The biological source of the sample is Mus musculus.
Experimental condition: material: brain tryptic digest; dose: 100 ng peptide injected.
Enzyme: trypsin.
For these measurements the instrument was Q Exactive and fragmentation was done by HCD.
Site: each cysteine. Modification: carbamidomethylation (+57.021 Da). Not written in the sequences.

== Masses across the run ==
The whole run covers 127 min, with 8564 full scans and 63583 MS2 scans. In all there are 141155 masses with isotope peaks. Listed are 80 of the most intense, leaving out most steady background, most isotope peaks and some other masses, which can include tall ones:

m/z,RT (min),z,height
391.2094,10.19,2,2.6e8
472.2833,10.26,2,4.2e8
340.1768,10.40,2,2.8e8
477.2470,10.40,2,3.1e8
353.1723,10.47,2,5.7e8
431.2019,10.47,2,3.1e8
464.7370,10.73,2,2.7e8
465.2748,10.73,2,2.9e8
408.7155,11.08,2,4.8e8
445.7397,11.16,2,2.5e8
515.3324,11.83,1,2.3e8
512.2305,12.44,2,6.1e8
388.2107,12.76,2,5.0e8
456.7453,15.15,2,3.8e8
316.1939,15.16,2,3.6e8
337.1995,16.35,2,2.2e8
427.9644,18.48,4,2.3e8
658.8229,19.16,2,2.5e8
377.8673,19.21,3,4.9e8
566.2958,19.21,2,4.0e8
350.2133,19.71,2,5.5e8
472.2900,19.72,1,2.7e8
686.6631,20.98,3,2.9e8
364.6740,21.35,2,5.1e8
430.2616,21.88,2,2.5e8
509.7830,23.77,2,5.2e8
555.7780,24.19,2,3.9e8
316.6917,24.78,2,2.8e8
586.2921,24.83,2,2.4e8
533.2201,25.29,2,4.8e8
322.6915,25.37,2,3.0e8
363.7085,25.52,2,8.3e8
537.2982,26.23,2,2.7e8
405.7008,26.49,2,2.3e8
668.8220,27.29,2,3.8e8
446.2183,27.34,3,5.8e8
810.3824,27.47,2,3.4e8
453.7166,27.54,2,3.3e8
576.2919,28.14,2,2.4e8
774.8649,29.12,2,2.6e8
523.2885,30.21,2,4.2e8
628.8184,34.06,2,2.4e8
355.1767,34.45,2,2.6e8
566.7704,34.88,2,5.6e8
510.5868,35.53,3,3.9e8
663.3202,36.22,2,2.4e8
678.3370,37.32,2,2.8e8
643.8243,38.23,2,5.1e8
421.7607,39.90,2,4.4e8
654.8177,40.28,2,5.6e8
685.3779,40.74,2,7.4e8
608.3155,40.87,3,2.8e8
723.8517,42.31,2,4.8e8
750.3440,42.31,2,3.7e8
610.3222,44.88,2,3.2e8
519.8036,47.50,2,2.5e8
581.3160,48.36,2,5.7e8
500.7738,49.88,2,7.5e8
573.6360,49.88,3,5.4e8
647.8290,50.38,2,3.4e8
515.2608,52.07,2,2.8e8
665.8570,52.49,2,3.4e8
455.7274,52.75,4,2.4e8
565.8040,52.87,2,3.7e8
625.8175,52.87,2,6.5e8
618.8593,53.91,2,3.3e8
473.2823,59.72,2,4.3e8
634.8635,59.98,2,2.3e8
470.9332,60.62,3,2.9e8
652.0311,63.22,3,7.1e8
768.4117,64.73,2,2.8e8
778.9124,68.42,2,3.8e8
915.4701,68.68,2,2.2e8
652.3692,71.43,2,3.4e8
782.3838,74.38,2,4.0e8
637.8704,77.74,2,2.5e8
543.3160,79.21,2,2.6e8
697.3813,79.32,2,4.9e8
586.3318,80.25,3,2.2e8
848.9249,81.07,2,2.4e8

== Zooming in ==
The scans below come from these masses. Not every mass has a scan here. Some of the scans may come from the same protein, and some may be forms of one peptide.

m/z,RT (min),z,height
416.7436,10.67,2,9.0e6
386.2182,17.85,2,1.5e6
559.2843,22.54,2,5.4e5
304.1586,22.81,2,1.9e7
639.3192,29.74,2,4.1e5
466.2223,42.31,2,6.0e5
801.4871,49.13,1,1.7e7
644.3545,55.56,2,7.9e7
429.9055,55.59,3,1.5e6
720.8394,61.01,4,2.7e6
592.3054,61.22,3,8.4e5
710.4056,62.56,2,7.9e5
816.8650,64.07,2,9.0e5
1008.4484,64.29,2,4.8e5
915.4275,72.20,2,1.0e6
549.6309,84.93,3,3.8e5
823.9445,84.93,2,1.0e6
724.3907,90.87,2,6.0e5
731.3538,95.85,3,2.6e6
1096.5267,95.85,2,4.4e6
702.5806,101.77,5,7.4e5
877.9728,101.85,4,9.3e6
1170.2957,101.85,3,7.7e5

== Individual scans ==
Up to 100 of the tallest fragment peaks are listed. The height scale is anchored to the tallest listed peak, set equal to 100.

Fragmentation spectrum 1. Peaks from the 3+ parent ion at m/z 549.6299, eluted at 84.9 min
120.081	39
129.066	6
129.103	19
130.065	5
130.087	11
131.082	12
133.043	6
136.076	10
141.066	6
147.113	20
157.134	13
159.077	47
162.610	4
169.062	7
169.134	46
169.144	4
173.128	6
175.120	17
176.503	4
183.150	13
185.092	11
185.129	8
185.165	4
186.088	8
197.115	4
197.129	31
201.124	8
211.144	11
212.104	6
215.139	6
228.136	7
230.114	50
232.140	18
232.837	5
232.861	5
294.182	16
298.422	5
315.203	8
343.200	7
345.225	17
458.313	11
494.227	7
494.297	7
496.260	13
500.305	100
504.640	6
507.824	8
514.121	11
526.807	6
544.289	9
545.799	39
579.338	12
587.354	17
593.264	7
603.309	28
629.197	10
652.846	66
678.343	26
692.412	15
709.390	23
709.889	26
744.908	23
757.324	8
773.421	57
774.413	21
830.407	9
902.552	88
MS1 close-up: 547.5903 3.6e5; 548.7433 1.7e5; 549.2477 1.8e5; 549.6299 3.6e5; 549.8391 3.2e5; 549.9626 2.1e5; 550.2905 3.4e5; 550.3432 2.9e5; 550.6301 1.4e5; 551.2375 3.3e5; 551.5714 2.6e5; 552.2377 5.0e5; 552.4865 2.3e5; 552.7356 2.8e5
Fragment ions:
a2 131.082
b2-H2O 141.066
b2 159.077
y1 175.120
b3-H2O 212.104
b3 230.114
y2 232.140
y5++ 294.182
a4 315.203
b4 343.200
y3 345.225
y4 458.313
y9++ 496.260
y10++ 545.799
y5 587.354
y11++ 603.309
y12++ 652.846
y13++ 709.390
y13++ isotope 709.889
y14++ 744.908
y15++ 773.421
Putative peptide: TGAIVDVPVGEELLGR + a sodium ion in place of a proton (+21.982 Da) (site open)
Reliability: 90%
Protein: ATP synthase F(1) complex subunit alpha, mitochondrial (Atp5f1a, Q03265)

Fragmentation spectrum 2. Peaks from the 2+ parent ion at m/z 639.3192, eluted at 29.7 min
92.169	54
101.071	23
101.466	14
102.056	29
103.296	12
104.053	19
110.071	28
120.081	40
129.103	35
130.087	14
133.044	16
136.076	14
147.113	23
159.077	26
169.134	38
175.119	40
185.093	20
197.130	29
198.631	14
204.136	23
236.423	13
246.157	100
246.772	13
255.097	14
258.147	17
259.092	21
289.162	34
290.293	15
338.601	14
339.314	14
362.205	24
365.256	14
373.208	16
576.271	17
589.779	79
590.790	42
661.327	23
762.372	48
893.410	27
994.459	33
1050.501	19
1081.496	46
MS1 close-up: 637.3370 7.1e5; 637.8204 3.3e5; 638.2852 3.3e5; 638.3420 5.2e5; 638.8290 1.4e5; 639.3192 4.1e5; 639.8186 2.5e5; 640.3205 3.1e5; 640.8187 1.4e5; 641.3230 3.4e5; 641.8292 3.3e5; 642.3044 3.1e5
Fragment ions:
Imm-M 104.053
internal TG 159.077
a2 169.134
y1 175.119
internal PS 185.093
b2 197.130
y2 246.157
y12++ 589.779
y7 661.327
y8 762.372
y9 893.410
y10 994.459
y11 1081.496
Putative peptide: VPSTMTGSGVDAR
Reliability: 99%
Protein: Autophagy-related protein 9A (Atg9a, Q68FE2)

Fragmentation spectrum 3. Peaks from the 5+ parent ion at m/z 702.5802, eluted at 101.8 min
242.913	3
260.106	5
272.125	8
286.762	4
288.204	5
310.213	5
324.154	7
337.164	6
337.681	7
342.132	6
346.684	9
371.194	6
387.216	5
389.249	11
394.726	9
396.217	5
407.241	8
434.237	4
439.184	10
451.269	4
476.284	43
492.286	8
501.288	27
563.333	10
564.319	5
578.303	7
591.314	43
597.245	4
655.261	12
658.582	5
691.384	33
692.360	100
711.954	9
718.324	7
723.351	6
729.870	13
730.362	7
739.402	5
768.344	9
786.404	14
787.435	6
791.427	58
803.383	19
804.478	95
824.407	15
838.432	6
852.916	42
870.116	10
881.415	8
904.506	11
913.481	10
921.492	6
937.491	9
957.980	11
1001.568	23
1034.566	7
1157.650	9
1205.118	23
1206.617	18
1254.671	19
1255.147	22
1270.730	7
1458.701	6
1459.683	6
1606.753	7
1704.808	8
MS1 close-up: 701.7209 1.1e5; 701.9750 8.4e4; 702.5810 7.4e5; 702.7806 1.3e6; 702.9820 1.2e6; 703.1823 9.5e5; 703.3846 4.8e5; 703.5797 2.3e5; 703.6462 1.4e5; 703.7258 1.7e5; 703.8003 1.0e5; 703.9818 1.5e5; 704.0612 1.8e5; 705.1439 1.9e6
Fragment ions:
y2 288.204
internal VPI 310.213
internal PPE 324.154
internal QHA 337.164
b6-NH3++ 337.681
internal PED 342.132
y6++ 346.684
y7-H2O++ 387.216
y3 389.249
y7++ 396.217
internal HLGV 407.241
internal PPED 439.184
b8++ 451.269
y4 476.284
b4 492.286
y9++ 501.288
b5 563.333
b10++ 564.319
y5 591.314
internal PPEDSE 655.261
b6 691.384
y6 692.360
b13++ 729.870
b14++ 786.404
b7-NH3 787.435
y7 791.427
b7 804.478
y24+++ 870.116
y8 904.506
y9 1001.568
y11 1157.650
b22++ 1205.118
b23++ 1254.671
y12 1270.730
b13 1458.701
Putative peptide: LIQHAQIPPEDSEIITNMAHLGVPIVTDSTLR
Reliability: 99%
Protein: Syntaxin-binding protein 1 (Stxbp1, O08599)

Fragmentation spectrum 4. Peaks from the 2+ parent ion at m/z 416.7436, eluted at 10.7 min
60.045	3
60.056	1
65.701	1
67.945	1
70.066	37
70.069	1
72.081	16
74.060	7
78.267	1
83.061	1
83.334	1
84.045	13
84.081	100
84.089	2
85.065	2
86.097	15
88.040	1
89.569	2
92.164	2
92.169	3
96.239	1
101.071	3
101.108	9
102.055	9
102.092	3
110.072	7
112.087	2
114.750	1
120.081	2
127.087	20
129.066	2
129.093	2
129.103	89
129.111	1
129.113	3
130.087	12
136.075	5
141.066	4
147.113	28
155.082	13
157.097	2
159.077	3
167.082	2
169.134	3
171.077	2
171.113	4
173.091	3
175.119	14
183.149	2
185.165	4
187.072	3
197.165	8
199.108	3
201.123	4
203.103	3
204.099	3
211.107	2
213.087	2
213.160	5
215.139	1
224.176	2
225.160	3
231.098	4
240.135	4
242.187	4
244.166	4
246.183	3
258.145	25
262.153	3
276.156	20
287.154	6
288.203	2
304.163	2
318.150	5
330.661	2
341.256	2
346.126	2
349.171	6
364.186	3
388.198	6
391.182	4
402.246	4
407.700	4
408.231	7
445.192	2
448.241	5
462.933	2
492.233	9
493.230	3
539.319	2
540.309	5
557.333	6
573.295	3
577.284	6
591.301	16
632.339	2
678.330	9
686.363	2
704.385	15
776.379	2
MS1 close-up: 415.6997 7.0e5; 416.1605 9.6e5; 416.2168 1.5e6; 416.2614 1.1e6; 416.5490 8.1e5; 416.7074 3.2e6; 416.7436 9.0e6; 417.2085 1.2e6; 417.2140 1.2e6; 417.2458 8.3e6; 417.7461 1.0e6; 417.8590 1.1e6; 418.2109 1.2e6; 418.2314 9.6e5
Fragment ions:
Imm-V 72.081
Imm-T 74.060
Imm-E-H2O 84.045
Imm-K-NH3 84.081
Imm-L/I 86.097
Imm-D 88.040
a1 101.108
Imm-E 102.055
y1-H2O 129.103
y1-NH3 130.087
y1 147.113
b2-H2O 224.176
b2-NH3 225.160
b2 242.187
y2-H2O 258.145
y2 276.156
b3 341.256
internal TDE 346.126
y3 391.182
prec-NH3++ 408.231
internal VTDE 445.192
y4 492.233
b5-H2O 539.319
b5-NH3 540.309
b5 557.333
y5-H2O 573.295
y5 591.301
y6 704.385
Putative peptide: KLVTDEK
Reliability: 99%
Protein: Low molecular weight phosphotyrosine protein phosphatase (Acp1, Q9D358)

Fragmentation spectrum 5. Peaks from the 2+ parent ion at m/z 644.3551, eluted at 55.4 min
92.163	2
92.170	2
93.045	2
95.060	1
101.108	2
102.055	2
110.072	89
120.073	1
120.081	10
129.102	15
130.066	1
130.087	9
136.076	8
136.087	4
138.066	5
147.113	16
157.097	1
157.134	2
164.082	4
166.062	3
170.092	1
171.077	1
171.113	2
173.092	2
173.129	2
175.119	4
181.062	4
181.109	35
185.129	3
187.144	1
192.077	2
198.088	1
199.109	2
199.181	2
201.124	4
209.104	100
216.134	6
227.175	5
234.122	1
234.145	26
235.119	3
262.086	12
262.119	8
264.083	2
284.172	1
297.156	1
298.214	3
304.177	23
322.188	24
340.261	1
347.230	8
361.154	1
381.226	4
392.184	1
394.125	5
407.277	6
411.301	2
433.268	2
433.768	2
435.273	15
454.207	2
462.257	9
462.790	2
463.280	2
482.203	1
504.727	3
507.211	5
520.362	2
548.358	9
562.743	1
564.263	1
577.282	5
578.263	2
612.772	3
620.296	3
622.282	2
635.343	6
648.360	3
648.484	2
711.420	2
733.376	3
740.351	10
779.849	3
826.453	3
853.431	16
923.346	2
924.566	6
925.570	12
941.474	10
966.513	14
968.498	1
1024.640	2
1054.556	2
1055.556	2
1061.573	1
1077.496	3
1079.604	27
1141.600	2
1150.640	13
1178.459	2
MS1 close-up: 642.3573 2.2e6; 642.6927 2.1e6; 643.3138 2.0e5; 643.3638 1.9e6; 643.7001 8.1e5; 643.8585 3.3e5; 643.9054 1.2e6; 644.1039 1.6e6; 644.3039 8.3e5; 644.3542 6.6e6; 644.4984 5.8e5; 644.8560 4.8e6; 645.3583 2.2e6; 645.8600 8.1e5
Fragment ions:
Imm-K 101.108
Imm-H 110.072
y1-H2O 129.102
y1-NH3 130.087
Imm-Y 136.076
y1 147.113
internal AL-CO 157.134
internal LS-CO 173.129
a2 181.109
internal AL 185.129
internal LI-CO 199.181
internal LS 201.124
b2 209.104
y2-H2O 216.134
internal LI 227.175
y2 234.145
internal ALI 298.214
b3-H2O 304.177
b3 322.188
internal LII 340.261
y3 347.230
internal IYD 392.184
internal YDD 394.125
a4 407.277
b4 435.273
y4 462.257
internal IYDD 507.211
a5 520.362
b5 548.358
y5 577.282
prec-H2O++ 635.343
b6 711.420
y6 740.351
b7 826.453
y7 853.431
b8 941.474
y8 966.513
b9 1054.556
b9 isotope 1055.556
y9 1079.604
b10 1141.600
y10 1150.640
Putative peptide: HALIIYDDLSK
Reliability: 99%
Protein: ATP synthase F(1) complex subunit alpha, mitochondrial (Atp5f1a, Q03265)

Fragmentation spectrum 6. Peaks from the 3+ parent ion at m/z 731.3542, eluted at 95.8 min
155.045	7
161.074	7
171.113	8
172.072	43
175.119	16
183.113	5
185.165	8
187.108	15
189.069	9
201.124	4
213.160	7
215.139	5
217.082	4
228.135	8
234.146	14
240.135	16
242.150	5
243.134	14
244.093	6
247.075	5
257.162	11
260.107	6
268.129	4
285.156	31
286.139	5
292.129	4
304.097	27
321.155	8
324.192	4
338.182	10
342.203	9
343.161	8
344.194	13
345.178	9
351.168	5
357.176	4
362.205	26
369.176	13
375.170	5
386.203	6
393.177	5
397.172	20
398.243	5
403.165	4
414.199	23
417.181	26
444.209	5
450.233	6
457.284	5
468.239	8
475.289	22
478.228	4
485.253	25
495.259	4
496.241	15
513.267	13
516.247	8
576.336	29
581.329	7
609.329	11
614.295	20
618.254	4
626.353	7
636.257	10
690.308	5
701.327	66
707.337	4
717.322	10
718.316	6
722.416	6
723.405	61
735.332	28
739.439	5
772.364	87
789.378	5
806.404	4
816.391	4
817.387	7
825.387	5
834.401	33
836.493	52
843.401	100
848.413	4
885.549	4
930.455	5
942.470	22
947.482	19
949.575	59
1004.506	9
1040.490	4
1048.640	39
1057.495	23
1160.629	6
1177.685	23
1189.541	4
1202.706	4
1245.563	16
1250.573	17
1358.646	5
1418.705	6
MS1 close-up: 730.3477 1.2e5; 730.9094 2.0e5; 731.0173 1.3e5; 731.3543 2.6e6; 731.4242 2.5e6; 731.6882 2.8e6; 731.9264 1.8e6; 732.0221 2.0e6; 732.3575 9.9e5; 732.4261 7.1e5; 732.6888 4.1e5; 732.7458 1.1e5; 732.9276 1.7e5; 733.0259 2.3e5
Fragment ions:
internal GM-CO 161.074
internal IG 171.113
y1 175.119
internal VI-CO 185.165
internal GM 189.069
internal VI 213.160
internal TD 217.082
internal QV 228.135
internal VAA 242.150
internal DQ 244.093
internal MD 247.075
internal DVA 286.139
b3 292.129
internal GMD 304.097
y2-NH3 321.155
y2 338.182
internal DQV 343.161
y5++ 351.168
internal DVAA 357.176
b4-H2O 375.170
b4 393.177
internal GMDV 403.165
internal IGMD 417.181
internal TDQV 444.209
y3 485.253
y4 614.295
b6-H2O 618.254
b6 636.257
y5 701.327
a7 707.337
b7-H2O 717.322
b7 735.332
y6 772.364
a8 806.404
b8-H2O 816.391
y7-H2O 825.387
b8 834.401
y7 843.401
b9-NH3 930.455
y8 942.470
b9 947.482
b10 1004.506
y9 1057.495
y11 1245.563
b12 1250.573
y12 1358.646
Putative peptide: AGYTDQVVIGMDVAASEFYR
Reliability: 99%
Protein: Alpha-enolase (Eno1, P17182)

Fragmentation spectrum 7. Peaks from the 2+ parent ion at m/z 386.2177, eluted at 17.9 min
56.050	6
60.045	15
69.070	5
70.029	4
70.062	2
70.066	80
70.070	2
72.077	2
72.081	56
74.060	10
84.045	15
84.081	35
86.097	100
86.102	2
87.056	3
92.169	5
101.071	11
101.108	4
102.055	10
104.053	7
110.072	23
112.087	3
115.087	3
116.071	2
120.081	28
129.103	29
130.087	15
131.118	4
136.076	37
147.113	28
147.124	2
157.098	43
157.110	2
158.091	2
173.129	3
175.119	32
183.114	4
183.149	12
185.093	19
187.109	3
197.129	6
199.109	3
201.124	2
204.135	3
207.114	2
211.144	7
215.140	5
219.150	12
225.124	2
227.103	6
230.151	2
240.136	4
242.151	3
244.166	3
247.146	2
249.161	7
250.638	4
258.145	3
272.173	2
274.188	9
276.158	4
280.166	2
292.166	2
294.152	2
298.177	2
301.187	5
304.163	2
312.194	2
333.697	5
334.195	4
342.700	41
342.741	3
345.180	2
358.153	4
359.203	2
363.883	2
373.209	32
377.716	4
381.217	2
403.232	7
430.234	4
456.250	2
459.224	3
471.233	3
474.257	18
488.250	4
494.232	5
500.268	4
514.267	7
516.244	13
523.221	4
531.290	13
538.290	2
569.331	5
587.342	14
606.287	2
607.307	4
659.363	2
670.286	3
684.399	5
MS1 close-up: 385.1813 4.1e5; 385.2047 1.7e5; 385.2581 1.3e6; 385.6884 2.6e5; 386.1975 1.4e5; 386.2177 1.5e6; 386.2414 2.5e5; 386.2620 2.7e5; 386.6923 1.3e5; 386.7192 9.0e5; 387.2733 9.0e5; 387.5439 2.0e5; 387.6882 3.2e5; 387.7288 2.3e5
Fragment ions:
a1 60.045
Imm-P 70.066
Imm-T 74.060
Imm-E-H2O 84.045
Imm-K-NH3 84.081
Imm-L/I 86.097
Imm-K 101.108
Imm-E 102.055
y1-H2O 129.103
y1-NH3 130.087
y1 147.113
a2 157.098
internal PL-CO 183.149
b2 185.093
internal LT-H2O 197.129
internal TP 199.109
internal PL 211.144
internal LT 215.140
internal PE 227.103
y2-H2O 258.145
y2 276.158
b3-H2O 280.166
b3 298.177
internal PLT 312.194
y6-H2O++ 333.697
y6++ 342.700
y3 373.209
b4-H2O 381.217
y4-H2O 456.250
y4 474.257
internal PLTPE 538.290
y5-H2O 569.331
y5 587.342
b6-H2O 607.307
y6 684.399
Putative peptide: SPLTPEK
Reliability: 99%
Protein: Protein-tyrosine kinase 2-beta (Ptk2b, Q9QVP9) (or a close relative)

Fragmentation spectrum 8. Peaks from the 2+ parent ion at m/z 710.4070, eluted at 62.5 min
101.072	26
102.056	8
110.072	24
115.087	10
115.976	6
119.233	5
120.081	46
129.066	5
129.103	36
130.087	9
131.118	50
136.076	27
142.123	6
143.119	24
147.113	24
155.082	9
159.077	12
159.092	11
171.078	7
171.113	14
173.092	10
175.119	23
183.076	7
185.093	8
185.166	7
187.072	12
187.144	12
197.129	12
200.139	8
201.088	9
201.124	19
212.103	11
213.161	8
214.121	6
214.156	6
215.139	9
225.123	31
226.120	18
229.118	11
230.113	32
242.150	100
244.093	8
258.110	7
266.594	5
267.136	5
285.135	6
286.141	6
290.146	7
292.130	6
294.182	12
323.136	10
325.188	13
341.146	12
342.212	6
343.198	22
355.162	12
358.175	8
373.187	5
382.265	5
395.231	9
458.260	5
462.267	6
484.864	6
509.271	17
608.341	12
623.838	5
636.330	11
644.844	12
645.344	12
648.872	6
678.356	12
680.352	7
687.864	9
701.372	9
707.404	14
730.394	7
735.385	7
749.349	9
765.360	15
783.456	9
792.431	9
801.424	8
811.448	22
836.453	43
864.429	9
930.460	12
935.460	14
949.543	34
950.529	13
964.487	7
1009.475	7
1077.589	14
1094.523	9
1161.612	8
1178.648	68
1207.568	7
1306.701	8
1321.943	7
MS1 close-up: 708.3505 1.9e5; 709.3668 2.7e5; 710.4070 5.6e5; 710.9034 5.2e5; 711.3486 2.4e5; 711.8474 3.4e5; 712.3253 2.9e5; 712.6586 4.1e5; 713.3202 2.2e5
Fragment ions:
Imm-Q 101.072
Imm-E 102.056
Imm-F 120.081
y1-H2O 129.103
y1-NH3 130.087
y1 147.113
a2 214.156
b2-NH3 225.123
b2 242.150
y2 294.182
b3-H2O 325.188
b3 343.198
internal QTQ 358.175
y3 395.231
y4 509.271
y5 608.341
y11-H2O++ 644.844
y11-NH3++ 645.344
y6 707.404
y7 836.453
y8 949.543
y9 1077.589
y10-NH3 1161.612
y10 1178.648
y11 1306.701
Putative peptide: IQTQIEVVNTFK
Reliability: 90%
Protein: a variant or close relative of Plasma membrane calcium-transporting ATPase 2 (Atp2b2, Q9R0K7)

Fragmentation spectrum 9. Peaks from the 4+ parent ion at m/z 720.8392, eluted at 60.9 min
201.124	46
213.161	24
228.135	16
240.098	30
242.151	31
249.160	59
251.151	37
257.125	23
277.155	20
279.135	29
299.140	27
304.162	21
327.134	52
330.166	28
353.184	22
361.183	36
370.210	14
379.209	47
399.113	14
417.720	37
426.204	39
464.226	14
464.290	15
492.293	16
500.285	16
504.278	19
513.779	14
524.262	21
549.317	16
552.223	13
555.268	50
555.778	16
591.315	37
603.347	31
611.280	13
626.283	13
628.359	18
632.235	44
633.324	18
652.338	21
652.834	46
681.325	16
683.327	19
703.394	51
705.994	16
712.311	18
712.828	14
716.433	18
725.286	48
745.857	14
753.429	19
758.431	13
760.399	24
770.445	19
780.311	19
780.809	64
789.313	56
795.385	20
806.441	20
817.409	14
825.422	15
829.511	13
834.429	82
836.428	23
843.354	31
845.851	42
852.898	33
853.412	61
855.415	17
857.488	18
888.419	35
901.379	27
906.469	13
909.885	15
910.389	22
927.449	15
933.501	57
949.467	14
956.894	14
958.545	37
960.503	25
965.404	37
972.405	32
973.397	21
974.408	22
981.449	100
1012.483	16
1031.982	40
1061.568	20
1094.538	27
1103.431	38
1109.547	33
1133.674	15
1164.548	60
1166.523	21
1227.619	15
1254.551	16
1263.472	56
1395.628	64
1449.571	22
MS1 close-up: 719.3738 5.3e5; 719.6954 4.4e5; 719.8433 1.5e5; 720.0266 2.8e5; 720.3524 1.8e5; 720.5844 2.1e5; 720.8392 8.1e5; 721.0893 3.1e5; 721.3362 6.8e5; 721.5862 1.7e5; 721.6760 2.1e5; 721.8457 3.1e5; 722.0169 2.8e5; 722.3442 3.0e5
Fragment ions:
b2 251.151
y2 304.162
y3 361.183
internal QQI 370.210
b3 379.209
b8++ 417.720
b4 492.293
b5 549.317
y9++ 552.223
y5 555.268
b6-H2O 628.359
y10++ 632.235
y6 683.327
b7 703.394
y12++ 725.286
y13-H2O++ 780.311
y13-NH3++ 780.809
y13++ 789.313
a8 806.441
b8-NH3 817.409
b8 834.429
y7 843.354
y14++ 845.851
y15-NH3++ 901.379
y15++ 909.885
y15++ isotope 910.389
b9 933.501
y16-NH3++ 965.404
y8 972.405
b10 1061.568
y9 1103.431
y10 1263.472
y12 1449.571
Putative peptide: IHQIGPGMVQQIQSVCMECQGHGER with an M+1 precursor
Reliability: 70%
Runners-up: IHQIGPGMVQQ[Deamidated]IQSVCMECQGHGER - 15%; IHQIGPGMVQ[Deamidated]QIQSVCMECQGHGER - 5%
Protein: DnaJ homolog subfamily A member 1 (Dnaja1, P63037)

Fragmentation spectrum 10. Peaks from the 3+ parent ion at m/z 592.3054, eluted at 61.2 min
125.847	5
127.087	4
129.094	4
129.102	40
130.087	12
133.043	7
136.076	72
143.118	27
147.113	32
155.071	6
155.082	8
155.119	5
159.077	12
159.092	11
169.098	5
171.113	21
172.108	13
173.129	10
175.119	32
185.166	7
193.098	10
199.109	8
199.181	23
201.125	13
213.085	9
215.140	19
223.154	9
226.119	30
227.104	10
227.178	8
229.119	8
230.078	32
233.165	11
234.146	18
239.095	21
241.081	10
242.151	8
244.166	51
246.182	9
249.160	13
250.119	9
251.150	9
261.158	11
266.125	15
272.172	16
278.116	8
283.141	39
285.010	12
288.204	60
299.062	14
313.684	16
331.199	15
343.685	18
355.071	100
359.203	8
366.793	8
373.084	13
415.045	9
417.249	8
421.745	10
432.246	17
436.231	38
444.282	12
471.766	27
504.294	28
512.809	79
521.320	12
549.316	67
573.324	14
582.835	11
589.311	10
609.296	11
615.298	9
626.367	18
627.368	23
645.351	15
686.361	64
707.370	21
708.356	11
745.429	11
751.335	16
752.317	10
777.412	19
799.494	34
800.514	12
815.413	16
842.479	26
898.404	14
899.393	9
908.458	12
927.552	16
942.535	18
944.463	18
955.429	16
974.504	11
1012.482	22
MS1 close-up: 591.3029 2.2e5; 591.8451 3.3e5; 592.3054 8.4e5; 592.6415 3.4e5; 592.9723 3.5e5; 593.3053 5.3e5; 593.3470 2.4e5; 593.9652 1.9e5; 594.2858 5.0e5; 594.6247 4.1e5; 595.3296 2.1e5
Fragment ions:
Imm-W 159.092
y1 175.119
b2 266.125
y2 288.204
y5++ 343.685
b4 436.231
a5 521.320
b5 549.316
y4 589.311
y5 686.361
y6 815.413
Putative peptide: HQVALPGQEEPWDIR
Reliability: 99%
Protein: Ubiquitin-related modifier 1 (Urm1, Q9D2P4)

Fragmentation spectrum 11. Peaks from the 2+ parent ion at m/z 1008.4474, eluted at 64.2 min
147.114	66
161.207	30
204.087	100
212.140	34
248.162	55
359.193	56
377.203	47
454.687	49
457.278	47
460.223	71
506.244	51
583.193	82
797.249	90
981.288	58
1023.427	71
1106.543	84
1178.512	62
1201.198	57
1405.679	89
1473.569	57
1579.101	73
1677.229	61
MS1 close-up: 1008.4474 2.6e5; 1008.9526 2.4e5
Fragment ions:
y1 147.114
y2 248.162
y3-H2O 359.193
y3 377.203
y4 506.244
b7 797.249
b9 1023.427
y9 1106.543
y12 1405.679
Putative peptide: [Gln->pyro-Glu]-QSDCHGEIIMDQLEETK
Reliability: 99%
Protein: CD59A glycoprotein (Cd59a, O55186)

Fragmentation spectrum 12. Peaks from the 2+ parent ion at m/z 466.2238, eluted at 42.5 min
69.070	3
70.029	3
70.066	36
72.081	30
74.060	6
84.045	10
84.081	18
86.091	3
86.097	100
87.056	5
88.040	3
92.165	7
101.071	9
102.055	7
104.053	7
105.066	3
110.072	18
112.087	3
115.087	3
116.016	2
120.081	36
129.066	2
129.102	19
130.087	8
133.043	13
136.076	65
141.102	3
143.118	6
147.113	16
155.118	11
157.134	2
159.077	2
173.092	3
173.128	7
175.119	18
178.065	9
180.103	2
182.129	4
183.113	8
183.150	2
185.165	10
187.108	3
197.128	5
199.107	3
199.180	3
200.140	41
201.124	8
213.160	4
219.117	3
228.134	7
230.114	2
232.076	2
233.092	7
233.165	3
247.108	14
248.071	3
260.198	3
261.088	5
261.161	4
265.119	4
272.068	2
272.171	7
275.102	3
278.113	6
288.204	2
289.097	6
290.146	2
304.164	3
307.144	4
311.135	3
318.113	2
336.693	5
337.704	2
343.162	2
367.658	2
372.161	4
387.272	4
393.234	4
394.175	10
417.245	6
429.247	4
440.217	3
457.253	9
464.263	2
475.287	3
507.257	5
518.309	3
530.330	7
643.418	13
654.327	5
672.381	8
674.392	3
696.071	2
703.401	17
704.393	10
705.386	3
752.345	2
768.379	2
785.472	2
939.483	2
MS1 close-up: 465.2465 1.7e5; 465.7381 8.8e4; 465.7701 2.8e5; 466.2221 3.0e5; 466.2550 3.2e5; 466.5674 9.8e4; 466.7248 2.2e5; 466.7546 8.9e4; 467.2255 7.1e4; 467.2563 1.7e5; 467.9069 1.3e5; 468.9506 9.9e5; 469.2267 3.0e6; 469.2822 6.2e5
Fragment ions:
Imm-K-NH3 84.081
Imm-L/I 86.097
Imm-N 87.056
Imm-F 120.081
y1-H2O 129.102
y1-NH3 130.087
Imm-C(cam) 133.043
Imm-Y 136.076
y1 147.113
b2-NH3 261.088
b2 278.113
y2 307.144
y3 394.175
y4 507.257
y5 654.327
y6 768.379
Putative peptide: YNFLSCK
Reliability: 99%
Protein: Palmitoyl thioesterase CPT1C (Cpt1c, Q8BGD5)

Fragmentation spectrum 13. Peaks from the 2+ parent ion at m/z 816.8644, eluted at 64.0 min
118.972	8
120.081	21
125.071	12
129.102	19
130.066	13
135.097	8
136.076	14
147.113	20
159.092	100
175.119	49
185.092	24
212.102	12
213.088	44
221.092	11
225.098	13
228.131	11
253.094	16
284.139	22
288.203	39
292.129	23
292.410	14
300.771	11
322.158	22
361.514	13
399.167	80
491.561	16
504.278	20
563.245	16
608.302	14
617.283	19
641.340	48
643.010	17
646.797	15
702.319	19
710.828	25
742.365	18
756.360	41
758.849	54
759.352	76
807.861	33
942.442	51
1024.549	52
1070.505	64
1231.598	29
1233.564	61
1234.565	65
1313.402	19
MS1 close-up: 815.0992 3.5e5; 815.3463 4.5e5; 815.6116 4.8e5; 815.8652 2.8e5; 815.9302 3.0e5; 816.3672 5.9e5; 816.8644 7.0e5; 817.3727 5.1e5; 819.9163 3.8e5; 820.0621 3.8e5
Fragment ions:
Imm-Y 136.076
Imm-W 159.092
y1 175.119
a2 185.092
b2 213.088
internal HS 225.098
internal DH 253.094
internal PW 284.139
y2 288.203
internal YQ 292.129
b3 399.167
y4 504.278
y9++ 617.283
y5 641.340
y6 756.360
y11++ 758.849
y11++ isotope 759.352
prec-NH3++ 807.861
y7 942.442
y8 1070.505
y9 1233.564
y9 isotope 1234.565
Putative peptide: DPWYQWDHSELR with an M+1 precursor
Reliability: 90%
Protein: NADH dehydrogenase [ubiquinone] 1 beta subcomplex subunit 8, mitochondrial (Ndufb8, Q9D6J5)

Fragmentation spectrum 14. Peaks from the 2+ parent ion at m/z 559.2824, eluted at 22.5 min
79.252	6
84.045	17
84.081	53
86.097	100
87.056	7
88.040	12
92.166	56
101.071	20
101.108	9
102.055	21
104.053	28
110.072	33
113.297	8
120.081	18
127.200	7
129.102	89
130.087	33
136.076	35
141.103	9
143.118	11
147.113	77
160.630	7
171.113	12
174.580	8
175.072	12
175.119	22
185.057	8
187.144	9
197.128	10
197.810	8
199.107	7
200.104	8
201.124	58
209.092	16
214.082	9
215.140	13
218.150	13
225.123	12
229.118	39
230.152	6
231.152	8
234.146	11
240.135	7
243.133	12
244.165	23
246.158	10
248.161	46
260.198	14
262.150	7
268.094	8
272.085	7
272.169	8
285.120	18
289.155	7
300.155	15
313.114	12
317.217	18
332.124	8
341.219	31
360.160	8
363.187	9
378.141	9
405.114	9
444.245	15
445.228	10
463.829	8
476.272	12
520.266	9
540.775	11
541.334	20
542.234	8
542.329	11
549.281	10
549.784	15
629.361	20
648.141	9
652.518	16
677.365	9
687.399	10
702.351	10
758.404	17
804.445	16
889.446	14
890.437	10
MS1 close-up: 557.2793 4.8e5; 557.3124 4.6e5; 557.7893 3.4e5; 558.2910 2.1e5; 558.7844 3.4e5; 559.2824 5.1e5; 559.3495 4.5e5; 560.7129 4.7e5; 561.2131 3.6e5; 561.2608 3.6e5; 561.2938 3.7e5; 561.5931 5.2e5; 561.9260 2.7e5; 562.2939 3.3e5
Fragment ions:
Imm-E-H2O 84.045
Imm-K-NH3 84.081
Imm-L/I 86.097
a1 88.040
Imm-K 101.108
Imm-E 102.055
Imm-M 104.053
y1-H2O 129.102
y1-NH3 130.087
y1 147.113
a2 201.124
y2 218.150
b2 229.118
b3 360.160
y4 444.245
y8++ 445.228
y6 629.361
y7 758.404
y8 889.446
Putative peptide: DLMEGKPEAK
Reliability: 99%
Protein: Cytochrome c oxidase assembly protein COX19 (Cox19, Q8K0C8)

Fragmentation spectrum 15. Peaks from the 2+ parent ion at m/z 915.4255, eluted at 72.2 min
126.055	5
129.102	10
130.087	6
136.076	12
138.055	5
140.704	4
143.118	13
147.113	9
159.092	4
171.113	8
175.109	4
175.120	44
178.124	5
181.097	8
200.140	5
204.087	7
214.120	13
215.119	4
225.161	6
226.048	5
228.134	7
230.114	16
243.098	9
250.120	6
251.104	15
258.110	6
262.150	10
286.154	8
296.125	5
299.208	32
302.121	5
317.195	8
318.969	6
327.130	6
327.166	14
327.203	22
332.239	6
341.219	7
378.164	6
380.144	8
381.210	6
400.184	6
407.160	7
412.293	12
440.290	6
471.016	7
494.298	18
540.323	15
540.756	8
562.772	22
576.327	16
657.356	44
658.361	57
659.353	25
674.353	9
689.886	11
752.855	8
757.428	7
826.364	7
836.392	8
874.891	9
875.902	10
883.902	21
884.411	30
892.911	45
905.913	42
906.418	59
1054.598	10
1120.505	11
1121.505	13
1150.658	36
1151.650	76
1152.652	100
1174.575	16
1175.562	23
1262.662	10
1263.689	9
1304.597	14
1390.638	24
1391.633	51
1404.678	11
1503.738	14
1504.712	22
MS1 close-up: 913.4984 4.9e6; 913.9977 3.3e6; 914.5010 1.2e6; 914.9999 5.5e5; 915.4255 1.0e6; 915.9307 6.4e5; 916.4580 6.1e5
Fragment ions: none
Putative peptide: none found

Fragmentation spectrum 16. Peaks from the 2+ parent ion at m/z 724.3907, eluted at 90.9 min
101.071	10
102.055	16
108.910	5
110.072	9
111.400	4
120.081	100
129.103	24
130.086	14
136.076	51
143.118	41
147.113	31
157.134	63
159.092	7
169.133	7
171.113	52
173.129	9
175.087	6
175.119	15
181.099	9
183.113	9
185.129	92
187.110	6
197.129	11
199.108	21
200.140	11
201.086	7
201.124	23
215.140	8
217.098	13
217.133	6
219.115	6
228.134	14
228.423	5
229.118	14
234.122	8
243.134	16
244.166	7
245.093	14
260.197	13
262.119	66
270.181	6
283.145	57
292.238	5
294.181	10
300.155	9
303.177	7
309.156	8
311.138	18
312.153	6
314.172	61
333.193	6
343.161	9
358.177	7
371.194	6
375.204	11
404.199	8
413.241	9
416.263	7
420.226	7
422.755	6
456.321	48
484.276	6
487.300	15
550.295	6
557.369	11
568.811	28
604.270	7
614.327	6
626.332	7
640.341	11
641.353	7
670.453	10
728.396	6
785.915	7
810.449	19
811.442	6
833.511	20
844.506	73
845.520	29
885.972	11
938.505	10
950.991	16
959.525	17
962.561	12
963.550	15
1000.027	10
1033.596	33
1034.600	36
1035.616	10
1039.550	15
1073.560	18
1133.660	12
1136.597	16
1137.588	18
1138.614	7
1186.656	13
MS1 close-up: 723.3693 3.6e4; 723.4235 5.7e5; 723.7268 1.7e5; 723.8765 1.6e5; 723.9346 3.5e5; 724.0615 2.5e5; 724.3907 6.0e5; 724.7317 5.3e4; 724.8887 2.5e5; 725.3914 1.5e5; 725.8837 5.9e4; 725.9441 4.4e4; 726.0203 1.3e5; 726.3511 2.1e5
Fragment ions:
Imm-Q 101.071
Imm-F 120.081
y1 175.119
a2 234.122
b2-NH3 245.093
b2 262.119
y2 303.177
internal LND 343.161
b3-NH3 358.177
b3 375.204
y3 416.263
y7++ 422.755
y4 487.300
b5 604.270
y7 844.506
y8 959.525
y9 1073.560
y10 1186.656
Putative peptide: FNLNDPFLALQR
Reliability: 99%
Protein: Cortactin-binding protein 2 (Cttnbp2, B9EJA2)

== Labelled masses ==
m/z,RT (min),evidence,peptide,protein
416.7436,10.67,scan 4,KLVTDEK,Acp1
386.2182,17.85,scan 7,SPLTPEK,Ptk2b (or a close relative)
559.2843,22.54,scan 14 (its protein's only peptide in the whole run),DLMEGKPEAK,Cox19 (rests on one peptide)
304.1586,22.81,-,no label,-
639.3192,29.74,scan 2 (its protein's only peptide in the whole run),VPSTMTGSGVDAR,Atg9a (rests on one peptide)
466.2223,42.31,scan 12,YNFLSCK,Cpt1c
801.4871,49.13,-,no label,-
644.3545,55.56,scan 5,HALIIYDDLSK,Atp5f1a
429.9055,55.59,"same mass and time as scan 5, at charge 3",HALIIYDDLSK,Atp5f1a
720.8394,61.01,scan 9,IHQIGPGMVQQIQSVCMECQGHGER with an M+1 precursor (modification uncertain),Dnaja1
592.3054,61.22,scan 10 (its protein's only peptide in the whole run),HQVALPGQEEPWDIR,Urm1 (rests on one peptide)
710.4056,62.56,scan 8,IQTQIEVVNTFK,a variant or close relative of Atp2b2
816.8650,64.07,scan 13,DPWYQWDHSELR with an M+1 precursor,Ndufb8
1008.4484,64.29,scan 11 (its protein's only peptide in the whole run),[Gln->pyro-Glu]-QSDCHGEIIMDQLEETK,Cd59a (rests on one peptide)
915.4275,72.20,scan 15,no label,-
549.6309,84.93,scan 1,TGAIVDVPVGEELLGR with a sodium ion in place of a proton (+21.982 Da); the site is not settled,Atp5f1a
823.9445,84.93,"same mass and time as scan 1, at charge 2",TGAIVDVPVGEELLGR with a sodium ion in place of a proton (+21.982 Da); the site is not settled,Atp5f1a
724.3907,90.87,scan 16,FNLNDPFLALQR,Cttnbp2
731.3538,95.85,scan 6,AGYTDQVVIGMDVAASEFYR,Eno1
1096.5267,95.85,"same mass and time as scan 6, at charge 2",AGYTDQVVIGMDVAASEFYR,Eno1
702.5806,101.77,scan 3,LIQHAQIPPEDSEIITNMAHLGVPIVTDSTLR,Stxbp1
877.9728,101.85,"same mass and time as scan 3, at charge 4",LIQHAQIPPEDSEIITNMAHLGVPIVTDSTLR,Stxbp1
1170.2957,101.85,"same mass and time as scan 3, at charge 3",LIQHAQIPPEDSEIITNMAHLGVPIVTDSTLR,Stxbp1

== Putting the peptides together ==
- Scans 1 and 5: 2 peptides of ATP synthase F(1) complex subunit alpha, mitochondrial (Atp5f1a, Q03265). These scans cover residues 134-149 and 306-316 of its 553 residues.